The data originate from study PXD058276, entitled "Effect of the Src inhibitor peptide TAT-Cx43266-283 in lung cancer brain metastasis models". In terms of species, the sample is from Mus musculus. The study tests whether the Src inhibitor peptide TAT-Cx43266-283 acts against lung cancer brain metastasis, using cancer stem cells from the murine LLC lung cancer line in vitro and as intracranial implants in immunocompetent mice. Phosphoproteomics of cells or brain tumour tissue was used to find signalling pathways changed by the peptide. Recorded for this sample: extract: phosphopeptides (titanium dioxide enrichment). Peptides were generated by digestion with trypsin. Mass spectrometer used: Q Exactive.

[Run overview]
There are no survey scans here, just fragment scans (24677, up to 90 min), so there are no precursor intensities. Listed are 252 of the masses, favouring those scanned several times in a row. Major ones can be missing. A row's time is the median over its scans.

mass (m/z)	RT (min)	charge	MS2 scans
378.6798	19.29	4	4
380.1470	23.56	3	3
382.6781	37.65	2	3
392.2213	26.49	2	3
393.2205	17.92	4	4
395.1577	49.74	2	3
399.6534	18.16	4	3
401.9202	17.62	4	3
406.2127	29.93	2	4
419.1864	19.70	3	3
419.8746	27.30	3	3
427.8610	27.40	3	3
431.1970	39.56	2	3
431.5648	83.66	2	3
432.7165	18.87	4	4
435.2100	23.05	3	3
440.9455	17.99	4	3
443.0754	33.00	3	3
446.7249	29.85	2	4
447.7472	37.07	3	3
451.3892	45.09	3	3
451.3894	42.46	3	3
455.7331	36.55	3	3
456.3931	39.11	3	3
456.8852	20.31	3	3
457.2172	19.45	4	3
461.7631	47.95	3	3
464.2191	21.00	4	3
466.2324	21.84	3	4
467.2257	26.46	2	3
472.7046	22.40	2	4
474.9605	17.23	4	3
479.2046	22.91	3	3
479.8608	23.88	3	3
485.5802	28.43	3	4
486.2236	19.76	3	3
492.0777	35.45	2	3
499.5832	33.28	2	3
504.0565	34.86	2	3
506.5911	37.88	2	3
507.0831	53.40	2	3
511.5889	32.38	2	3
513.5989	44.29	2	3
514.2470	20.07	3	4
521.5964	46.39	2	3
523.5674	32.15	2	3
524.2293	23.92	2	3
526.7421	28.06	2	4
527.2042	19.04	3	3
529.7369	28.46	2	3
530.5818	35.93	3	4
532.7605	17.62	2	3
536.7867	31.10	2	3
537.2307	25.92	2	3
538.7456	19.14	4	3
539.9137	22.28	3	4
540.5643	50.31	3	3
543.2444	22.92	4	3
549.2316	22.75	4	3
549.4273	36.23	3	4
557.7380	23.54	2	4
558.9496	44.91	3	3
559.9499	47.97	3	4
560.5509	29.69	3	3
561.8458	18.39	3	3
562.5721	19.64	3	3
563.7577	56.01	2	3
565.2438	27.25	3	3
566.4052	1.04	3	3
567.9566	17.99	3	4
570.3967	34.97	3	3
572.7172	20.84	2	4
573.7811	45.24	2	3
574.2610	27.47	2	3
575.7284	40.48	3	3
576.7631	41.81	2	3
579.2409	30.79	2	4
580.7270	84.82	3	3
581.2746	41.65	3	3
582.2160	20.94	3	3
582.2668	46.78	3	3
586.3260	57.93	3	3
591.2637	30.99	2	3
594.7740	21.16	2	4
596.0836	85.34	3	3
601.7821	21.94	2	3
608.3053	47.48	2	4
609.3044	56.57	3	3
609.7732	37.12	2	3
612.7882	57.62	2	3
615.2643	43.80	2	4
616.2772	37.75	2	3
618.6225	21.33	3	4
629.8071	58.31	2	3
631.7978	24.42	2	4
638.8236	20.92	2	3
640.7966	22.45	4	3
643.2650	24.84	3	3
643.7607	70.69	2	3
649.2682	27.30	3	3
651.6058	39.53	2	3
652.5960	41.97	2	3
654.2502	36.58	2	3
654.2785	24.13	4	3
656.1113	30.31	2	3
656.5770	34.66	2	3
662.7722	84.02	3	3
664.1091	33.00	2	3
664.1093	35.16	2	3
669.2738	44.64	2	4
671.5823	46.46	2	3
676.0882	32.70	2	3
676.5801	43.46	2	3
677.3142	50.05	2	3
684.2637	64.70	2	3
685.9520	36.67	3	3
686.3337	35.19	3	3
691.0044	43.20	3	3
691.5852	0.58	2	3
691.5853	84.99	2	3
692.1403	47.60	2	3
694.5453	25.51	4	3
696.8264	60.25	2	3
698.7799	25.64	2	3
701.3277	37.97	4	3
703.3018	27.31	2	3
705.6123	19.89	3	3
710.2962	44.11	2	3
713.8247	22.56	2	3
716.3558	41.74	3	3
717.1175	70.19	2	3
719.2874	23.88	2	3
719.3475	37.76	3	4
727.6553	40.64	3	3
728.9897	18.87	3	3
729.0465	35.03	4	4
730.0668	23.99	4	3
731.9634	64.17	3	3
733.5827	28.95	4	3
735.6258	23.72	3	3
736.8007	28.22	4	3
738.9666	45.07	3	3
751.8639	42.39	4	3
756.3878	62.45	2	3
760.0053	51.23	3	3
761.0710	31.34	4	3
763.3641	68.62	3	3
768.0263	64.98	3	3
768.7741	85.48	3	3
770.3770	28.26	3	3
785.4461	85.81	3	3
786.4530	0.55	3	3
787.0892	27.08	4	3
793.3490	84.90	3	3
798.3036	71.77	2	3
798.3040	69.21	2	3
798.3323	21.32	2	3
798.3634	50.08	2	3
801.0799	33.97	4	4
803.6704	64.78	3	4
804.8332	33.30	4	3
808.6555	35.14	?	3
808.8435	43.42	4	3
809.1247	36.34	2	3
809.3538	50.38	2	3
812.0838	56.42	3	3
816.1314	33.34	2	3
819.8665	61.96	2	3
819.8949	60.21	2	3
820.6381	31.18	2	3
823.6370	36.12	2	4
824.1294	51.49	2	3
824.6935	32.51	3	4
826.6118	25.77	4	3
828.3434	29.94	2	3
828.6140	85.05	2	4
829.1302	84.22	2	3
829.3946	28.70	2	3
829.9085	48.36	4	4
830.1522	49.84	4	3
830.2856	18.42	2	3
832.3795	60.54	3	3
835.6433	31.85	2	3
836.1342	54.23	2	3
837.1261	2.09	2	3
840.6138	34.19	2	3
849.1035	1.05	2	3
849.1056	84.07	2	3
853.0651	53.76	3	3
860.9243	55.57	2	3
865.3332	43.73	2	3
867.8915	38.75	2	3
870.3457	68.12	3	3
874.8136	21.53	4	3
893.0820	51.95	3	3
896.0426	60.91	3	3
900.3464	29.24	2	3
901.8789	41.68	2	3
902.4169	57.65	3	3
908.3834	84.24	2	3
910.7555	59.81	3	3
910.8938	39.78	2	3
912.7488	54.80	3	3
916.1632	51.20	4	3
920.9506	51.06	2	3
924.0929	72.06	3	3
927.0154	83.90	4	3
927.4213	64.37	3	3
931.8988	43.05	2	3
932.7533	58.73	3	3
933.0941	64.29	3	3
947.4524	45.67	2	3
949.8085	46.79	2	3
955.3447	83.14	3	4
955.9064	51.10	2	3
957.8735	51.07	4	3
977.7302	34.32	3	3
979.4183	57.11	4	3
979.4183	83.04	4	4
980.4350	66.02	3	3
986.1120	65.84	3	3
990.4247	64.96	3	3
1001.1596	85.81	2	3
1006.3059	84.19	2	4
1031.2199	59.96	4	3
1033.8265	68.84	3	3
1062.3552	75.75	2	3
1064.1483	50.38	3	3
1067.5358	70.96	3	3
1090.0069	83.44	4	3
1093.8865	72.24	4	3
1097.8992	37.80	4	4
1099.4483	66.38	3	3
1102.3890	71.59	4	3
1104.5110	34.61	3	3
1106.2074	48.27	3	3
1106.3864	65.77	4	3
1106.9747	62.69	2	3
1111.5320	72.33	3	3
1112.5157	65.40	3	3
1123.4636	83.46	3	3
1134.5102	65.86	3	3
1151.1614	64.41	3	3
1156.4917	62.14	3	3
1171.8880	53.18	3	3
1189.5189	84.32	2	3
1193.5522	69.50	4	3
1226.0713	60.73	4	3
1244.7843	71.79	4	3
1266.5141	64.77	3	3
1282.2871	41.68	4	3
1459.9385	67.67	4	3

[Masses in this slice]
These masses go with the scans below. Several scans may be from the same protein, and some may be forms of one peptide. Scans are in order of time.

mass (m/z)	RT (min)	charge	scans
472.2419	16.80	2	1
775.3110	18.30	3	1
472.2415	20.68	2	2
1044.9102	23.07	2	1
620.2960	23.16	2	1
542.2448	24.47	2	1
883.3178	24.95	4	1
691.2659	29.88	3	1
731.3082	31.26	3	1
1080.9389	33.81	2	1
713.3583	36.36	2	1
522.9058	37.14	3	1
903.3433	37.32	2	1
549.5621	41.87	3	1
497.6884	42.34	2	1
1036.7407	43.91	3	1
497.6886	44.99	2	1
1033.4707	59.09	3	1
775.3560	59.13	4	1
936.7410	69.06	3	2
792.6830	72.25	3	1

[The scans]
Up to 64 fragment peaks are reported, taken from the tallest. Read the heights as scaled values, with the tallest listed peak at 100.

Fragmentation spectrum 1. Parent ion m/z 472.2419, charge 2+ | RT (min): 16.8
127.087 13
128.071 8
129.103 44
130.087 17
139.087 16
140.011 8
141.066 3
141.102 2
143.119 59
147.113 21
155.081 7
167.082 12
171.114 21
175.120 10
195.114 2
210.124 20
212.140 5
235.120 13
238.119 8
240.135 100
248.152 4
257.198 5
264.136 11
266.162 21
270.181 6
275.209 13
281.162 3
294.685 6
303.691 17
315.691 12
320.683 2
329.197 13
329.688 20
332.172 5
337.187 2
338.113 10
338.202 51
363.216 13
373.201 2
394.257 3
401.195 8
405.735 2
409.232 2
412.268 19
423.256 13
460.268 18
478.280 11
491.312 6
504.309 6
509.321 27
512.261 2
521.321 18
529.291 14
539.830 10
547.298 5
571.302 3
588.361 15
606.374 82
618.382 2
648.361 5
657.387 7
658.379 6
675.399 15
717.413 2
Assignment: GLS[Phospho]PPHKK
Probability: 0.99
Could also be: -
Source protein: ADP-ribose glycohydrolase MACROD2 (Macrod2, Q3UYG8) (or a close relative)
Marked peaks: y1-H2O+ at 129.10 | y1-NH3+ at 130.09 | a2+ at 143.12 | y1+ at 147.11 | b2+ at 171.11 | int. PP at 195.11 | int. PH at 235.12 | b3-H3PO4+ at 240.14 | y2-H2O+ at 257.20 | int. HK at 266.16 | y2+ at 275.21 | y5++ at 303.69 | int. PPH at 332.17 | b4-H3PO4+ at 337.19 | b3+ at 338.11 | y6-H3PO4++ at 338.20 | int. PHK at 363.22 | y3-H2O+ at 394.26 | y3+ at 412.27 | prec-H3PO4++ at 423.26 | int. PPHK at 460.27 | y4-H2O+ at 491.31 | y4+ at 509.32 | b6-H3PO4+ at 571.30 | y5+ at 606.37 | y6-H3PO4+ at 675.40

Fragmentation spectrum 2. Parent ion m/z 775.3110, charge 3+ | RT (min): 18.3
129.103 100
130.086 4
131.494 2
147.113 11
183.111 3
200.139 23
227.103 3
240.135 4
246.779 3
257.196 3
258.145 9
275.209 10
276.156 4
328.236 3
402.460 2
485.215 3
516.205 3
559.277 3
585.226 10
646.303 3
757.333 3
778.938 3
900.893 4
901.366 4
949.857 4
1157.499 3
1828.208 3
Assignment: AKKPES[Phospho]SKDSS[Phospho]EDESGPEEK
Probability: 0.15
Could also be: AKKPESSKDS[Phospho]S[Phospho]EDESGPEEK (prob. 0.15); AKKPESS[Phospho]KDSS[Phospho]EDESGPEEK (prob. 0.15); AKKPES[Phospho]SKDS[Phospho]SEDESGPEEK (prob. 0.15); something else (prob. 0.40)
Too few site-determining ions to place the modification firmly.
Source protein: ADP-ribose glycohydrolase MACROD2 (Macrod2, Q3UYG8), if the peptide is right
Marked peaks (best match): y1-H2O+ at 129.10 | y1-NH3+ at 130.09 | y1+ at 147.11 | b2-NH3+ at 183.11 | b2+ at 200.14 | y2-H2O+ at 258.15 | y2+ at 276.16 | b3+ at 328.24 | y5+ at 559.28 | y6+ at 646.30 | y7-H2O+ at 757.33 | y17-H3PO4++ at 949.86

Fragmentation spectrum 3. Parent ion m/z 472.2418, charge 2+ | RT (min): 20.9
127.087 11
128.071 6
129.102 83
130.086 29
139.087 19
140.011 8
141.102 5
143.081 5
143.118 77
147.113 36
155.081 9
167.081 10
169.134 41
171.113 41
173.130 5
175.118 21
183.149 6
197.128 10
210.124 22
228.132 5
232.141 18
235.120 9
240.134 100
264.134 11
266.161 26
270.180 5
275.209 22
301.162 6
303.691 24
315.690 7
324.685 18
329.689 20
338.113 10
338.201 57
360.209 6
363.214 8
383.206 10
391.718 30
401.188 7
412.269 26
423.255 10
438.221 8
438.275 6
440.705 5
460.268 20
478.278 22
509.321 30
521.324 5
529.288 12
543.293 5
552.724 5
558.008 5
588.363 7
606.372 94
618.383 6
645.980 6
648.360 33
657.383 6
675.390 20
Same precursor as scan 1, but 4 min later. Shared peaks include scan 1's b2+, b3+, y1+, y2+, y3+, y4+, y5+ and y5++.
Assignment: GLS[Phospho]PPHKK
Probability: 0.99
Could also be: -
Source protein: ADP-ribose glycohydrolase MACROD2 (Macrod2, Q3UYG8) (or a close relative)
Marked peaks: y1-H2O+ at 129.10 | y1-NH3+ at 130.09 | a2+ at 143.12 | y1+ at 147.11 | b2+ at 171.11 | int. PH at 235.12 | b3-H3PO4+ at 240.13 | int. HK at 266.16 | y2+ at 275.21 | y5++ at 303.69 | b3+ at 338.11 | y6-H3PO4++ at 338.20 | int. PHK at 363.21 | y3+ at 412.27 | prec-H3PO4++ at 423.26 | int. PPHK at 460.27 | y4+ at 509.32 | y5+ at 606.37 | y6-H3PO4+ at 675.39

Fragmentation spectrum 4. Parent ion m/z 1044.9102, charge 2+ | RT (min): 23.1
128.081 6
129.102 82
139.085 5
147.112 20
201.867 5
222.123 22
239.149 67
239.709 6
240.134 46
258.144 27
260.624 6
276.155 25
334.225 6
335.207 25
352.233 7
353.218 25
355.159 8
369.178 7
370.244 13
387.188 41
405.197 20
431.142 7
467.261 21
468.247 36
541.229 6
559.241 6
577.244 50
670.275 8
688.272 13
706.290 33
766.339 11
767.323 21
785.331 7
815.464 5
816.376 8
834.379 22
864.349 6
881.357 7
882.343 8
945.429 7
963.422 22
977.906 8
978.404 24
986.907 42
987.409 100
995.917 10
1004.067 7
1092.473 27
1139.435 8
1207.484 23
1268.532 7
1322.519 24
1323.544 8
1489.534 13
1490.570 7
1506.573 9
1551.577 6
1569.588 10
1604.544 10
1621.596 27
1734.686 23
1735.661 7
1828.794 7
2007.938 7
Assignment: QKIDS[Phospho]DDDEEKEGDEEK
Probability: 0.99
Could also be: -
Source protein: Protein IWS1 homolog (Iws1, Q8C1D8)
Marked peaks: y1-H2O+ at 129.10 | y1+ at 147.11 | b2-H2O+ at 239.15 | b2-NH3+ at 240.13 | y2-H2O+ at 258.14 | y2+ at 276.16 | b3-H2O+ at 352.23 | b3-NH3+ at 353.22 | b3+ at 370.24 | y3-H2O+ at 387.19 | y3+ at 405.20 | int. EGDE at 431.14 | b4-H2O+ at 467.26 | b4-NH3+ at 468.25 | y5+ at 577.24 | y6-H2O+ at 688.27 | y6+ at 706.29 | y7-H2O+ at 816.38 | y7+ at 834.38 | y8+ at 963.42 | prec-H3PO4++ at 995.92 | y9+ at 1092.47 | y10+ at 1207.48 | y11+ at 1322.52 | y13-H3PO4+ at 1506.57 | b13-H2O+ at 1551.58 | b13+ at 1569.59 | y13+ at 1604.54 | y14-H3PO4+ at 1621.60 | y15-H3PO4+ at 1734.69

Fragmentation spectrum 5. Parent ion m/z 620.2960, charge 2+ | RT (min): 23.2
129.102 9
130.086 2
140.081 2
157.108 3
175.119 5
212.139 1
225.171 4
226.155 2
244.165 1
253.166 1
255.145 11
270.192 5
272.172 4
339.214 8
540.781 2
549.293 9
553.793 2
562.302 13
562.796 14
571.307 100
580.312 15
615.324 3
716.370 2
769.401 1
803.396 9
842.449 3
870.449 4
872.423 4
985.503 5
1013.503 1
Assignment: RLS[Phospho]STGGQTPR
Probability: 0.98
Could also be: -
Source protein: Protein IWS1 homolog (Iws1, Q8C1D8)
Marked peaks: y1-H2O+ at 157.11 | y1+ at 175.12 | b2-NH3+ at 253.17 | y2-NH3+ at 255.15 | b2+ at 270.19 | y2+ at 272.17 | b3-H3PO4+ at 339.21 | prec-H3PO4++ at 571.31 | y6+ at 615.32 | y7+ at 716.37 | b8-H3PO4+ at 769.40 | y8+ at 803.40 | b9-H3PO4+ at 870.45 | y9-H3PO4+ at 872.42 | y10-H3PO4+ at 985.50

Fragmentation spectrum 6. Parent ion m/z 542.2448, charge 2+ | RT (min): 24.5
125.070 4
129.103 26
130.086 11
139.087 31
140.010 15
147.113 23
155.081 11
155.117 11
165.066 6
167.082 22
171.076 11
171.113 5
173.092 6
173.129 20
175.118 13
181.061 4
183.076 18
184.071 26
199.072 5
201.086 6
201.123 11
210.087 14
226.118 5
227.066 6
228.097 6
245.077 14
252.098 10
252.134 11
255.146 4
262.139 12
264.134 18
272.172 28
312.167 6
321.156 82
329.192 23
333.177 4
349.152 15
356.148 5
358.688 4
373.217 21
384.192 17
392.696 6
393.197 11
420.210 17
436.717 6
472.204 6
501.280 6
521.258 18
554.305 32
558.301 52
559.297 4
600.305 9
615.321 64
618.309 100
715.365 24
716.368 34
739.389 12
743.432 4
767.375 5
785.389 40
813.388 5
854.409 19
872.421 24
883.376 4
Against scan 5, the neutral mass is about 156.10 Da lighter. Shared peaks include that scan's y1+, y2+, y6+ and y7+.
Assignment: LSS[Phospho]TGGQTPR
Probability: 0.98
Could also be: -
Source protein: Protein IWS1 homolog (Iws1, Q8C1D8)
Marked peaks: a2+ at 173.13 | y1+ at 175.12 | b2+ at 201.12 | y2-NH3+ at 255.15 | y2+ at 272.17 | y7++ at 358.69 | y3+ at 373.22 | y8-H3PO4++ at 393.20 | y9-H3PO4++ at 436.72 | y4+ at 501.28 | y5+ at 558.30 | y6+ at 615.32 | y7+ at 716.37 | y8-H3PO4+ at 785.39 | y9-H3PO4+ at 872.42 | y8+ at 883.38

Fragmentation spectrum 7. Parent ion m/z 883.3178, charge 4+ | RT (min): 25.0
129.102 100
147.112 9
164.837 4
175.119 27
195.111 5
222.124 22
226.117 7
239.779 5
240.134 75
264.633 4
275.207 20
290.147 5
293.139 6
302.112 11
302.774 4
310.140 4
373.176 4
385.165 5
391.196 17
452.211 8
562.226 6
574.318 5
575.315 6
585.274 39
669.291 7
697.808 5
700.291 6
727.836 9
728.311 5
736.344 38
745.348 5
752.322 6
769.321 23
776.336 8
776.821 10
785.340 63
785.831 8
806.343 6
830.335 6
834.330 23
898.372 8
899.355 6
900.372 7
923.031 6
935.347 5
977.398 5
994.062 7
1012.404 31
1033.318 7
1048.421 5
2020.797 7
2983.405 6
Assignment: EKPDS[Phospho]DDS[Phospho]DGENKREDSEVQNES[Phospho]DGHTDR
Probability: 0.40
Could also be: EKPDS[Phospho]DDSDGENKREDS[Phospho]EVQNES[Phospho]DGHTDR (prob. 0.25); EKPDSDDS[Phospho]DGENKREDS[Phospho]EVQNES[Phospho]DGHTDR (prob. 0.25)
Too few site-determining ions to place the modification firmly.
Source protein: Protein IWS1 homolog (Iws1, Q8C1D8)
Marked peaks (best match): y1+ at 175.12 | b2-H2O+ at 240.13 | y4++ at 264.63 | y2+ at 290.15 | y5++ at 293.14 | y3-H2O+ at 373.18 | y7-H3PO4++ at 385.17 | y3+ at 391.20 | b4-H2O+ at 452.21 | y5+ at 585.27 | y6+ at 700.29 | y13-H3PO4++ at 728.31 | y7-H3PO4+ at 769.32 | y14-H3PO4++ at 785.83 | y8-H3PO4+ at 898.37 | y16++ at 977.40 | y9-H3PO4+ at 1012.40

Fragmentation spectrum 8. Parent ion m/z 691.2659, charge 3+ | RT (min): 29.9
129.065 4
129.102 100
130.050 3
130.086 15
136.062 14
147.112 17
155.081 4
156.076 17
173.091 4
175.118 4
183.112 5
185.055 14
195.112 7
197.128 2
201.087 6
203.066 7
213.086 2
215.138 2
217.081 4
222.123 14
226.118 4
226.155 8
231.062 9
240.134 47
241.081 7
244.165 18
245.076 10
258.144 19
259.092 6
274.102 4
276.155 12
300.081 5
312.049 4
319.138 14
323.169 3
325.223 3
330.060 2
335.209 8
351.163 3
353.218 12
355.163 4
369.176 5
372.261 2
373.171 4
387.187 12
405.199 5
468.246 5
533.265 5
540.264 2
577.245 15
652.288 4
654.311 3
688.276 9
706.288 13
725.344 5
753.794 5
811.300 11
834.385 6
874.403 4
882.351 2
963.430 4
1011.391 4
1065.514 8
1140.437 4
Against scan 4, the neutral mass is about 17.03 Da lighter. Recurring here: that scan's y1+, y2+, y3+, y5+, y6+, y7+ and y8+. Shifted by that mass: that scan's b3+ to 353.22.
Assignment: [Gln->pyro-Glu]-QKIDS[Phospho]DDDEEKEGDEEK
Probability: 0.99
Could also be: -
Source protein: Protein IWS1 homolog (Iws1, Q8C1D8)
Marked peaks: y1-H2O+ at 129.10 | y1-NH3+ at 130.09 | y1+ at 147.11 | int. DD-CO at 203.07 | int. DE-CO at 217.08 | b2-H2O+ at 222.12 | int. DD at 231.06 | b2+ at 240.13 | int. EE-H2O at 241.08 | int. DE at 245.08 | y2-H2O+ at 258.14 | int. EE at 259.09 | y2+ at 276.16 | a3+ at 325.22 | b3-H2O+ at 335.21 | b3+ at 353.22 | y3-H2O+ at 387.19 | y3+ at 405.20 | b4+ at 468.25 | y5+ at 577.25 | b6-H3PO4+ at 652.29 | y6-H2O+ at 688.28 | y6+ at 706.29 | y13-H3PO4++ at 753.79 | y14-H3PO4++ at 811.30 | y7+ at 834.39 | b8-H3PO4+ at 882.35 | y8+ at 963.43 | b9-H3PO4+ at 1011.39 | b10-H3PO4+ at 1140.44

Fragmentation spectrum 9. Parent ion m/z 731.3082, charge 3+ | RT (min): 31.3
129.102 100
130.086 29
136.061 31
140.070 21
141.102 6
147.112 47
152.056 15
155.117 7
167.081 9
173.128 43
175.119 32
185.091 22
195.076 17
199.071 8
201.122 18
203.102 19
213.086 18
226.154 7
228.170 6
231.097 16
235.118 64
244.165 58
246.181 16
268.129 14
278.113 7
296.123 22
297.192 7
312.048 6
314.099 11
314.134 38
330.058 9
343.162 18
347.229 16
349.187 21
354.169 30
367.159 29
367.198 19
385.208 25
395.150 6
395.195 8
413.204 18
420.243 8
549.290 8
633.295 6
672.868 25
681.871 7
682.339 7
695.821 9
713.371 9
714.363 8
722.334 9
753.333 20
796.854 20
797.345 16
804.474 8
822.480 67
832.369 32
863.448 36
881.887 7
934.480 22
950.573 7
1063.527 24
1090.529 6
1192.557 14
Assignment: ETTVASDS[Phospho]EEEAGKEESSVK
Probability: 0.98
Could also be: -
Source protein: Protein IWS1 homolog (Iws1, Q8C1D8)
Marked peaks: y1-H2O+ at 129.10 | y1-NH3+ at 130.09 | y1+ at 147.11 | a2+ at 203.10 | b2-H2O+ at 213.09 | y2-H2O+ at 228.17 | b2+ at 231.10 | y2+ at 246.18 | b3-H2O+ at 314.13 | b4-H2O+ at 413.20 | y4+ at 420.24 | y5+ at 549.29 | y13-H3PO4++ at 695.82 | y14-H3PO4++ at 753.33 | y15-H3PO4++ at 796.85 | y16-H3PO4++ at 832.37 | y8+ at 863.45 | y17-H3PO4++ at 881.89 | y9+ at 934.48 | y10+ at 1063.53 | y11+ at 1192.56

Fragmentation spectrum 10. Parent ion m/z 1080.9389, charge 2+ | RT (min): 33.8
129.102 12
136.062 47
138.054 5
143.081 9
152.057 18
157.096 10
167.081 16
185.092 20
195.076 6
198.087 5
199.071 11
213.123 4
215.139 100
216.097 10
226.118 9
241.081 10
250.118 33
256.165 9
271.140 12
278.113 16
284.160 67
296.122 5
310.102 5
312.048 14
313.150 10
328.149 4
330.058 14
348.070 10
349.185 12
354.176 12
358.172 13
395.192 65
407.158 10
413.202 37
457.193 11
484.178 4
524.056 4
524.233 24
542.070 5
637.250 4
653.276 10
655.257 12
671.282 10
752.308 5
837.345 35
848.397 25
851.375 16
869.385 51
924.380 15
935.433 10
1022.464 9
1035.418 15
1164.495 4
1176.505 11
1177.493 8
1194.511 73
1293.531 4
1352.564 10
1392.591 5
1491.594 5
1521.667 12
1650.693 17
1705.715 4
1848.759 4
Assignment: AAQSPQQHSSGDPTEEES[Phospho]PV
Probability: 0.99
Could also be: -
Source protein: Monocarboxylate transporter 1 (Slc16a1, P53986)
Marked peaks: b2+ at 143.08 | int. SP-CO at 157.10 | int. SP-H2O at 167.08 | int. SP at 185.09 | int. QS-H2O at 198.09 | y2+ at 215.14 | int. QS at 216.10 | int. PQ at 226.12 | b3+ at 271.14 | y3-H3PO4+ at 284.16 | int. QSP at 313.15 | int. PTE at 328.15 | int. PQQ at 354.18 | b4+ at 358.17 | y4-H3PO4+ at 413.20 | int. PTEE at 457.19 | y6-H3PO4+ at 671.28 | b8+ at 848.40 | y8-H3PO4+ at 869.39 | b9+ at 935.43 | b10+ at 1022.46 | b12-H2O+ at 1176.51 | b12-NH3+ at 1177.49 | b12+ at 1194.51 | y13-H3PO4+ at 1352.56 | b15+ at 1521.67 | b16+ at 1650.69 | y16-H3PO4+ at 1705.72 | b18-H3PO4+ at 1848.76

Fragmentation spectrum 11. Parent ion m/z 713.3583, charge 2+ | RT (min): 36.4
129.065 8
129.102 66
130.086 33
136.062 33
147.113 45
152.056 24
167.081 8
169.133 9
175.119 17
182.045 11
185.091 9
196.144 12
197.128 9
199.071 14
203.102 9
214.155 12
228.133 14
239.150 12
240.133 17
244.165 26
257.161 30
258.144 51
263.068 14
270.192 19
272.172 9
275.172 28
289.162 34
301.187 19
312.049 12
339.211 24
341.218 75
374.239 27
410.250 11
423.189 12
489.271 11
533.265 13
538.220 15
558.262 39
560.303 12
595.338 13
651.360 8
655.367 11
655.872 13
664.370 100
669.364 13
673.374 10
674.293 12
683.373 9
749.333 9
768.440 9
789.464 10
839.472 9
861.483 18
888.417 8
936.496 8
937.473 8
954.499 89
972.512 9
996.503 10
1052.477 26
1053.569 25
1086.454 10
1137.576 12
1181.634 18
Assignment: RLS[Phospho]AGTTVADVQK
Probability: 0.90
Could also be: -
Source protein: Pleckstrin homology-like domain family B member 2 (Phldb2, Q8K1N2)
Marked peaks: int. AG at 129.07 | y1-H2O+ at 129.10 | y1-NH3+ at 130.09 | y1+ at 147.11 | int. TT-H2O at 185.09 | int. TT at 203.10 | int. VQ at 228.13 | y2-H2O+ at 257.16 | y2-NH3+ at 258.14 | b2+ at 270.19 | y2+ at 275.17 | b3-H3PO4+ at 339.21 | y3+ at 374.24 | b4-H3PO4+ at 410.25 | y4+ at 489.27 | y5+ at 560.30 | prec-H3PO4++ at 664.37 | b7-H3PO4+ at 669.36 | b7-H2O+ at 749.33 | b8-H3PO4+ at 768.44 | b9-H3PO4+ at 839.47 | b10-H3PO4+ at 954.50 | b10+ at 1052.48 | b11-H3PO4+ at 1053.57 | b12-H3PO4+ at 1181.63

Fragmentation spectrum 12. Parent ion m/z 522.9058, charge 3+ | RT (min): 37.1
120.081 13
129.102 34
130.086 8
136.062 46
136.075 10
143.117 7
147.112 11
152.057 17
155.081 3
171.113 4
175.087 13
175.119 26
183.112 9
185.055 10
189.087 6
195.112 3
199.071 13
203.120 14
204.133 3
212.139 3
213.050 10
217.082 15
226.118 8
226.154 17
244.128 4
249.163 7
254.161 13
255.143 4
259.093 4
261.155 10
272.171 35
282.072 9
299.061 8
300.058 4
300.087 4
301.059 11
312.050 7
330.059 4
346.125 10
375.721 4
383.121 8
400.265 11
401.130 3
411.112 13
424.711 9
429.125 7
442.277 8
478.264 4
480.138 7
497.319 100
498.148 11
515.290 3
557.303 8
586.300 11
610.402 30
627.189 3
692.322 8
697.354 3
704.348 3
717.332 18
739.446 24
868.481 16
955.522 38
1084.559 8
Assignment: IS[Phospho]DSESEELPKPR
Probability: 0.99
Could also be: -
Source protein: Protein IWS1 homolog (Iws1, Q8C1D8)
Marked peaks: y1+ at 175.12 | b2-H3PO4+ at 183.11 | int. SE-CO at 189.09 | int. SE-H2O at 199.07 | int. SE at 217.08 | int. PK at 226.15 | y4++ at 249.16 | y2-H2O+ at 254.16 | y2-NH3+ at 255.14 | int. EE at 259.09 | y2+ at 272.17 | int. ESE at 346.13 | y3+ at 400.27 | y8++ at 478.26 | y4+ at 497.32 | y10++ at 586.30 | y5+ at 610.40 | y6+ at 739.45 | y7+ at 868.48 | y8+ at 955.52 | y9+ at 1084.56

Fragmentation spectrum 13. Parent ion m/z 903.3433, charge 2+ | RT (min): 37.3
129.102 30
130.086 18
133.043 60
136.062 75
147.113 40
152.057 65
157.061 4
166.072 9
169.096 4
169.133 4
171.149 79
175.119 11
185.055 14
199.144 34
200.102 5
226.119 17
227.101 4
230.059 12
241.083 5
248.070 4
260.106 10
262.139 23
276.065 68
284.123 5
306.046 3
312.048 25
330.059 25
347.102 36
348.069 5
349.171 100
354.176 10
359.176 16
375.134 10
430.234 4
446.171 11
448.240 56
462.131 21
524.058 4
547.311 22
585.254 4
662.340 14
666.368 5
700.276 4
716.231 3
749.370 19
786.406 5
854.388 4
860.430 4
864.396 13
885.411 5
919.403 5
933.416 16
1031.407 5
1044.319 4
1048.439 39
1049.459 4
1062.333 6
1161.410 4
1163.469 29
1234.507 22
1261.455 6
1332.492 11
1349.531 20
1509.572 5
Assignment: VVC[Carbamidomethyl]DADDS[Phospho]DSDVVSDK
Probability: 0.99
Could also be: -
Source protein: Protein IWS1 homolog (Iws1, Q8C1D8)
Marked peaks: y1-H2O+ at 129.10 | y1-NH3+ at 130.09 | immonium C(cam) at 133.04 | y1+ at 147.11 | a2+ at 171.15 | b2+ at 199.14 | int. C[Carbamidomethyl]D-CO at 248.07 | int. VC[Carbamidomethyl] at 260.11 | y2+ at 262.14 | int. C[Carbamidomethyl]D at 276.07 | int. C[Carbamidomethyl]DA at 347.10 | y3+ at 349.17 | b3+ at 359.18 | int. VC[Carbamidomethyl]D at 375.13 | y4-H2O+ at 430.23 | int. VC[Carbamidomethyl]DA at 446.17 | y4+ at 448.24 | int. C[Carbamidomethyl]DAD at 462.13 | y5+ at 547.31 | y6+ at 662.34 | y7+ at 749.37 | y8+ at 864.40 | y9-H3PO4+ at 933.42 | y9+ at 1031.41 | y10-H3PO4+ at 1048.44 | b11-H3PO4+ at 1161.41 | y11-H3PO4+ at 1163.47 | y12-H3PO4+ at 1234.51 | y11+ at 1261.46 | y12+ at 1332.49 | y13-H3PO4+ at 1349.53 | y14-H3PO4+ at 1509.57

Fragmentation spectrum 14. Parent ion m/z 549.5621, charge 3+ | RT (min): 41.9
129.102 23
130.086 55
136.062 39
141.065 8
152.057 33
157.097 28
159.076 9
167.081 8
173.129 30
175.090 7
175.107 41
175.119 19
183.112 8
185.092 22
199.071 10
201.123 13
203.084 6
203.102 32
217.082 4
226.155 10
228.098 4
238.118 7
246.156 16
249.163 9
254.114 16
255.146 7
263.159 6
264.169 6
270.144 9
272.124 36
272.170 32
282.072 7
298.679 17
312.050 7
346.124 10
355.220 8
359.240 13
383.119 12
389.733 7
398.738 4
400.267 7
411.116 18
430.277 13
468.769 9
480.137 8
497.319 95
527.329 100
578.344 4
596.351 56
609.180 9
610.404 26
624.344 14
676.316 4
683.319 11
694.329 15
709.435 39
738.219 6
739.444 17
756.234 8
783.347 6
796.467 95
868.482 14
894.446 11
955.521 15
Against scan 12, this peptide measures about 79.97 Da heavier. The peaks in common include that scan's y2+, y3+, y4+, y4++, y5+, y6+, y7+ and y8+.
Assignment: IS[Phospho]DS[Phospho]ESEELPKPR
Probability: 0.95
Could also be: -
Source protein: Protein IWS1 homolog (Iws1, Q8C1D8)
Marked peaks: y1+ at 175.12 | b2-H3PO4+ at 183.11 | y4++ at 249.16 | y2-NH3+ at 255.15 | y2+ at 272.17 | int. ESE at 346.12 | y3+ at 400.27 | y4+ at 497.32 | y5+ at 610.40 | y6+ at 739.44 | y7+ at 868.48 | y8+ at 955.52

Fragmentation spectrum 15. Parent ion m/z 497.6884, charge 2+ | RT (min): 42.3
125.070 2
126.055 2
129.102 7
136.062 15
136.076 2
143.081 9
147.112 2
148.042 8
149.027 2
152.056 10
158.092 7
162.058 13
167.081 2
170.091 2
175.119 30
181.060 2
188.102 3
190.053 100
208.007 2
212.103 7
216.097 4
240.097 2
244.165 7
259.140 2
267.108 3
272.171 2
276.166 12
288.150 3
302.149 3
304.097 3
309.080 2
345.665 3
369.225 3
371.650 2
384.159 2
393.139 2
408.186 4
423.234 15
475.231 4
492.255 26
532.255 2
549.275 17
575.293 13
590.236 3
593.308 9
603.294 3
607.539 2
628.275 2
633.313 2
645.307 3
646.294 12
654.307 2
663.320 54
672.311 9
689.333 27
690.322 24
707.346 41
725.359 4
Assignment: [Acetyl]-M[Oxidation]NTS[Phospho]FTR
Probability: 0.98
Could also be: -
Source protein: 2',3'-cyclic-nucleotide 3'-phosphodiesterase (Cnp, P16330)
Marked peaks: y1-NH3+ at 158.09 | a1+ at 162.06 | y1+ at 175.12 | int. NT-CO at 188.10 | b1+ at 190.05 | int. NT at 216.10 | b2-CH4SO+ at 240.10 | y2-NH3+ at 259.14 | y2+ at 276.17 | b2+ at 304.10 | y3+ at 423.23 | y4-H3PO4+ at 492.26 | y4+ at 590.24 | y5-H3PO4+ at 593.31 | y6-H3PO4+ at 707.35

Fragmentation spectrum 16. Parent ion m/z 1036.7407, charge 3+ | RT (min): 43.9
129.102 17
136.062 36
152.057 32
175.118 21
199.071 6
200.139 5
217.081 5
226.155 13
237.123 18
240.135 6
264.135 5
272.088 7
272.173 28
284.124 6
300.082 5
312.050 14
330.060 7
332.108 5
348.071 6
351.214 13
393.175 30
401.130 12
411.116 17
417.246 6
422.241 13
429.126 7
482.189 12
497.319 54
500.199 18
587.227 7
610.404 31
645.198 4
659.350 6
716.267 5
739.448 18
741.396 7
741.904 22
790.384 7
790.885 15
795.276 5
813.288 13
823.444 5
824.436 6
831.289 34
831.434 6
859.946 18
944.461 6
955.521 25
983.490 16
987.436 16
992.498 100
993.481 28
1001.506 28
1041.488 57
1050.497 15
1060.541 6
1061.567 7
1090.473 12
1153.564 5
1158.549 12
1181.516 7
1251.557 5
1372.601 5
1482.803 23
Assignment: VS[Phospho]DSESEDPPRPQAS[Phospho]DS[Phospho]ESEELPKPR
Probability: 0.50
Could also be: VSDSES[Phospho]EDPPRPQAS[Phospho]DS[Phospho]ESEELPKPR (prob. 0.25); VSDS[Phospho]ESEDPPRPQAS[Phospho]DS[Phospho]ESEELPKPR (prob. 0.15)
Too few site-determining ions to place the modification firmly.
Source protein: Protein IWS1 homolog (Iws1, Q8C1D8)
Marked peaks (best match): y1+ at 175.12 | y2+ at 272.17 | b3-H3PO4+ at 284.12 | int. DSE at 332.11 | int. PPR at 351.21 | y4+ at 497.32 | b5-H3PO4+ at 500.20 | b6-H3PO4+ at 587.23 | y5+ at 610.40 | b7-H3PO4+ at 716.27 | y6+ at 739.45 | b8-H3PO4+ at 831.29 | y8+ at 955.52 | y18-H3PO4++ at 1041.49 | y18++ at 1090.47 | b11-H3PO4+ at 1181.52 | y10+ at 1251.56 | y24-H3PO4++ at 1372.60

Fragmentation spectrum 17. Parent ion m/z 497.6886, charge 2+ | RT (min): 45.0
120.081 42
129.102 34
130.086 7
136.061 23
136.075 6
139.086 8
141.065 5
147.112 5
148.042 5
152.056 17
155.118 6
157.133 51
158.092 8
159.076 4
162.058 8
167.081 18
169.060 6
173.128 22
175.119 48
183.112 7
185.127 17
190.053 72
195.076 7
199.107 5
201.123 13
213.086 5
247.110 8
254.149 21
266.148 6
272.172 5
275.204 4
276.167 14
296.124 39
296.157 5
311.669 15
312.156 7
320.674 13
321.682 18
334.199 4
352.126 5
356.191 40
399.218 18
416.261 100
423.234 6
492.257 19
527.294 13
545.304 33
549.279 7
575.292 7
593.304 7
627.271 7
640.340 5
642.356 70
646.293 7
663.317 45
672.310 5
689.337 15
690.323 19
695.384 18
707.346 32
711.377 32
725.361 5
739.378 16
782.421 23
The same precursor as scan 15, but 3 min later. The peaks in common include that scan's b1+, y1+, y2+ and y3+.
Assignment: [Acetyl]-M[Oxidation]NTS[Phospho]FTR
Probability: 0.95
Could also be: -
Source protein: 2',3'-cyclic-nucleotide 3'-phosphodiesterase (Cnp, P16330)
Marked peaks: immonium F at 120.08 | y1-NH3+ at 158.09 | a1+ at 162.06 | y1+ at 175.12 | b1+ at 190.05 | y2+ at 276.17 | y3+ at 423.23 | y4-H3PO4+ at 492.26 | y5-H3PO4+ at 593.30 | y6-H3PO4+ at 707.35

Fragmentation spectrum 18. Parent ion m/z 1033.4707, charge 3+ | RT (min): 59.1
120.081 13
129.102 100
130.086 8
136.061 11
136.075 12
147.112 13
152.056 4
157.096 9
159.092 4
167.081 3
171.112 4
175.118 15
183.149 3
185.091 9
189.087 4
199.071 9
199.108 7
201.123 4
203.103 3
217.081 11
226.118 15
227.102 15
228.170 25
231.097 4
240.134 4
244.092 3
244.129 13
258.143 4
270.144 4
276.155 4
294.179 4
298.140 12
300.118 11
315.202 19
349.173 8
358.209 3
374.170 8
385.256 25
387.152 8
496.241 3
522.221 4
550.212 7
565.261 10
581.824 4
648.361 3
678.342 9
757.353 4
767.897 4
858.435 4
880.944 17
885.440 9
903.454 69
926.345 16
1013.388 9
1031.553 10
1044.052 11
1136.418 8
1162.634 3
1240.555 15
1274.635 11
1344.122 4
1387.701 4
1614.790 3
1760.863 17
Assignment: VKSPSDYSNFDPEFLNEKPQLS[Phospho]FSDK
Probability: 0.90
Could also be: -
Source protein: Protein kinase C delta type (Prkcd, P28867)
Marked peaks: immonium F at 120.08 | y1-H2O+ at 129.10 | y1-NH3+ at 130.09 | immonium Y at 136.08 | y1+ at 147.11 | int. SP-CO at 157.10 | int. SP-H2O at 167.08 | int. SP at 185.09 | int. PE-CO at 199.11 | int. PQ at 226.12 | int. PE at 227.10 | b2+ at 228.17 | int. EK-H2O at 240.13 | int. NE at 244.09 | y2-H2O+ at 244.13 | int. EK at 258.14 | int. PSD at 300.12 | b3+ at 315.20 | y3+ at 349.17 | int. PEF at 374.17 | int. SPSD at 387.15 | y4+ at 496.24 | int. PSDYS at 550.21 | y9++ at 565.26 | y6-H3PO4+ at 678.34 | y13-H3PO4++ at 767.90 | y15-H3PO4++ at 880.94 | y8-H3PO4+ at 903.45 | y9-H3PO4+ at 1031.55 | b11+ at 1240.56 | y11-H3PO4+ at 1274.64 | y12-H3PO4+ at 1387.70 | y15-H3PO4+ at 1760.86

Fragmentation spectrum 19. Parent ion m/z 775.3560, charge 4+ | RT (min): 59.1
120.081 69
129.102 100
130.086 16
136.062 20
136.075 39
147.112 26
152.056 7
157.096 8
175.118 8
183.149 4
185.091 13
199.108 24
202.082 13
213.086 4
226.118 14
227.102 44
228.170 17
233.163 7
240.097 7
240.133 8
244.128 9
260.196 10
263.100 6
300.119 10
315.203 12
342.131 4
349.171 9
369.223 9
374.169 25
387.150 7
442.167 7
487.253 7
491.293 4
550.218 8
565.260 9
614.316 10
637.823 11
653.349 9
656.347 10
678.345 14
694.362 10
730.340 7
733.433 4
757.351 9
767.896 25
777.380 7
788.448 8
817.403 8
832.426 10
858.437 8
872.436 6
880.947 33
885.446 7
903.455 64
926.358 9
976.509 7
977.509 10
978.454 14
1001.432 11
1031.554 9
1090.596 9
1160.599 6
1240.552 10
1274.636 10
Same neutral mass as scan 18, in a different charge state and at about the same time. Shared peaks include scan 18's b2+, b3+, b11+, y1+, y3+ and y9++.
Assignment: VKSPSDYSNFDPEFLNEKPQLS[Phospho]FSDK
Probability: 0.95
Could also be: -
Source protein: Protein kinase C delta type (Prkcd, P28867)
Marked peaks: immonium F at 120.08 | y1-H2O+ at 129.10 | y1-NH3+ at 130.09 | immonium Y at 136.08 | y1+ at 147.11 | int. SP-CO at 157.10 | int. SP at 185.09 | int. PE-CO at 199.11 | int. SN at 202.08 | int. DP at 213.09 | int. PQ at 226.12 | int. PE at 227.10 | b2+ at 228.17 | y2-H2O+ at 244.13 | int. PSD at 300.12 | b3+ at 315.20 | int. DPE at 342.13 | y3+ at 349.17 | int. PEF at 374.17 | int. SPSD at 387.15 | int. PEFL at 487.25 | int. PSDYS at 550.22 | y9++ at 565.26 | b6+ at 614.32 | y11-H3PO4++ at 637.82 | y6-H3PO4+ at 678.35 | y12-H3PO4++ at 694.36 | int. PEFLNE at 730.34 | y13-H3PO4++ at 767.90 | b7+ at 777.38 | y14-H3PO4++ at 832.43 | y15-H3PO4++ at 880.95 | y8-H3PO4+ at 903.46 | b9+ at 978.45 | y8+ at 1001.43 | y9-H3PO4+ at 1031.55 | y10-H3PO4+ at 1160.60 | b11+ at 1240.55 | y11-H3PO4+ at 1274.64

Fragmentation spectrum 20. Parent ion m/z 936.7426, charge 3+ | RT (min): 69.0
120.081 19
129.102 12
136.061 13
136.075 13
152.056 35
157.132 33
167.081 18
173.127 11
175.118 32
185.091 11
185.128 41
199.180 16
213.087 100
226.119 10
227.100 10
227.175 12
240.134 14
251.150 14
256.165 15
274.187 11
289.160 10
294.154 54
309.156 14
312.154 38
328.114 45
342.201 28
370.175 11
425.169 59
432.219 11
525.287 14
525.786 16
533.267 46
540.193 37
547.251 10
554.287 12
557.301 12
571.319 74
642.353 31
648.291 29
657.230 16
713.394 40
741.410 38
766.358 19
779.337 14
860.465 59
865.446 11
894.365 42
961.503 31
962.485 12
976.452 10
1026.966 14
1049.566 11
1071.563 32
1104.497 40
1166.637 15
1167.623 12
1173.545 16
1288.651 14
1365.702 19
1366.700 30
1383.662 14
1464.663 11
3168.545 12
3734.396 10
Assignment: ILDPDPDPPS[Phospho]PES[Phospho]PTETFAAPAEVR
Probability: 0.98
Could also be: -
Source protein: Spindlin interactor and repressor of chromatin-binding protein (Spindoc, Q05AH6)
Marked peaks: immonium F at 120.08 | y1+ at 175.12 | a2+ at 199.18 | b2+ at 227.18 | int. AAP at 240.13 | y2+ at 274.19 | int. DPD at 328.11 | b3+ at 342.20 | int. DPDP at 425.17 | b5+ at 554.29 | y5+ at 571.32 | y6+ at 642.35 | y7+ at 713.39 | b7+ at 766.36 | y8+ at 860.47 | y9+ at 961.50 | y12+ at 1288.65

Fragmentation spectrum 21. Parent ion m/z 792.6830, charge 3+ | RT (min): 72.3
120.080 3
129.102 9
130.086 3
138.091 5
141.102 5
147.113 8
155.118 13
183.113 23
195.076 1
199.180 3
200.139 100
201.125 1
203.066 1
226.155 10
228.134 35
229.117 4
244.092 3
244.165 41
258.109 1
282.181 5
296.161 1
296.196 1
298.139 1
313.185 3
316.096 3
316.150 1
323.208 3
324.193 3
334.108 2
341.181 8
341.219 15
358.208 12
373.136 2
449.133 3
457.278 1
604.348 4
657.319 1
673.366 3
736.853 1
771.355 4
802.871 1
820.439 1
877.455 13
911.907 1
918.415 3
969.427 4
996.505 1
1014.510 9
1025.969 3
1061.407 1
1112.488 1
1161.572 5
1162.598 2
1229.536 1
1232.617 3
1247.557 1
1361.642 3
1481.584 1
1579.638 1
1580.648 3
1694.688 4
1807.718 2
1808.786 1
Assignment: NLIDSMDQEAFHGFS[Phospho]FVNPK
Probability: 0.99
Could also be: -
Source protein: Protein kinase C delta type (Prkcd, P28867)
Marked peaks: immonium F at 120.08 | y1-H2O+ at 129.10 | y1-NH3+ at 130.09 | y1+ at 147.11 | a2+ at 200.14 | int. ID-CO at 201.13 | int. DS at 203.07 | y2-H2O+ at 226.16 | b2+ at 228.13 | int. ID at 229.12 | int. DQ at 244.09 | y2+ at 244.17 | int. QE at 258.11 | int. IDS-H2O at 298.14 | int. DSM-H2O at 316.10 | int. IDS at 316.15 | b3-H2O+ at 323.21 | b3-NH3+ at 324.19 | int. DSM at 334.11 | y3-NH3+ at 341.18 | b3+ at 341.22 | y3+ at 358.21 | int. DQE at 373.14 | int. DSMD at 449.13 | y4+ at 457.28 | y5+ at 604.35 | y6-H3PO4+ at 673.37 | y6+ at 771.36 | y14-H3PO4++ at 802.87 | y7-H3PO4+ at 820.44 | y8-H3PO4+ at 877.46 | y16-H3PO4++ at 911.91 | y7+ at 918.42 | y17-H3PO4++ at 969.43 | y9-H3PO4+ at 1014.51 | y18-H3PO4++ at 1025.97 | y9+ at 1112.49 | y10-H3PO4+ at 1161.57 | y11-H3PO4+ at 1232.62

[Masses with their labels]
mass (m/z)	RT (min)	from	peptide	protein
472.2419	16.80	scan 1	GLS[Phospho]PPHKK	Macrod2 (or a close relative)
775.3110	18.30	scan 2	AKKPES[Phospho]SKDSS[Phospho]EDESGPEEK (only a guess)	Macrod2, if the peptide is right
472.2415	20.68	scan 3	GLS[Phospho]PPHKK	Macrod2 (or a close relative)
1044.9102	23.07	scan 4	QKIDS[Phospho]DDDEEKEGDEEK	Iws1
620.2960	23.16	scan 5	RLS[Phospho]STGGQTPR	Iws1
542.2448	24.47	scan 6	LSS[Phospho]TGGQTPR	Iws1
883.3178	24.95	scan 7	EKPDS[Phospho]DDS[Phospho]DGENKREDSEVQNES[Phospho]DGHTDR (site uncertain)	Iws1
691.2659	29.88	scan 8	[Gln->pyro-Glu]-QKIDS[Phospho]DDDEEKEGDEEK	Iws1
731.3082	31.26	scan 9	ETTVASDS[Phospho]EEEAGKEESSVK	Iws1
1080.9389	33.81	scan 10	AAQSPQQHSSGDPTEEES[Phospho]PV	Slc16a1
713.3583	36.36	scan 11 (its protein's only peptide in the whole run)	RLS[Phospho]AGTTVADVQK	Phldb2 (rests on one peptide)
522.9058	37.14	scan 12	IS[Phospho]DSESEELPKPR	Iws1
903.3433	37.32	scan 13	VVC[Carbamidomethyl]DADDS[Phospho]DSDVVSDK	Iws1
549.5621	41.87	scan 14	IS[Phospho]DS[Phospho]ESEELPKPR	Iws1
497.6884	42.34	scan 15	[Acetyl]-M[Oxidation]NTS[Phospho]FTR	Cnp
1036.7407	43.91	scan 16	VS[Phospho]DSESEDPPRPQAS[Phospho]DS[Phospho]ESEELPKPR (site uncertain)	Iws1
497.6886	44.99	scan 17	[Acetyl]-M[Oxidation]NTS[Phospho]FTR	Cnp
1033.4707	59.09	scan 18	VKSPSDYSNFDPEFLNEKPQLS[Phospho]FSDK	Prkcd
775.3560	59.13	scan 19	VKSPSDYSNFDPEFLNEKPQLS[Phospho]FSDK	Prkcd
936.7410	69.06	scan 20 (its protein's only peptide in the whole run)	ILDPDPDPPS[Phospho]PES[Phospho]PTETFAAPAEVR	Spindoc (rests on one peptide)
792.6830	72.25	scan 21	NLIDSMDQEAFHGFS[Phospho]FVNPK	Prkcd

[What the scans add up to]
- Scans 4, 5, 6, 7, 8, 9, 12, 13, 14 and 16: 8 peptides of Protein IWS1 homolog (Iws1, Q8C1D8). These scans cover residues 182-220, 273-301, 317-333, 359-374, 379-398 and 664-674 of its 766 residues.
- Scans 18, 19 and 21: 2 peptides of Protein kinase C delta type (Prkcd, P28867). These scans cover residues 622-667 of its 674 residues.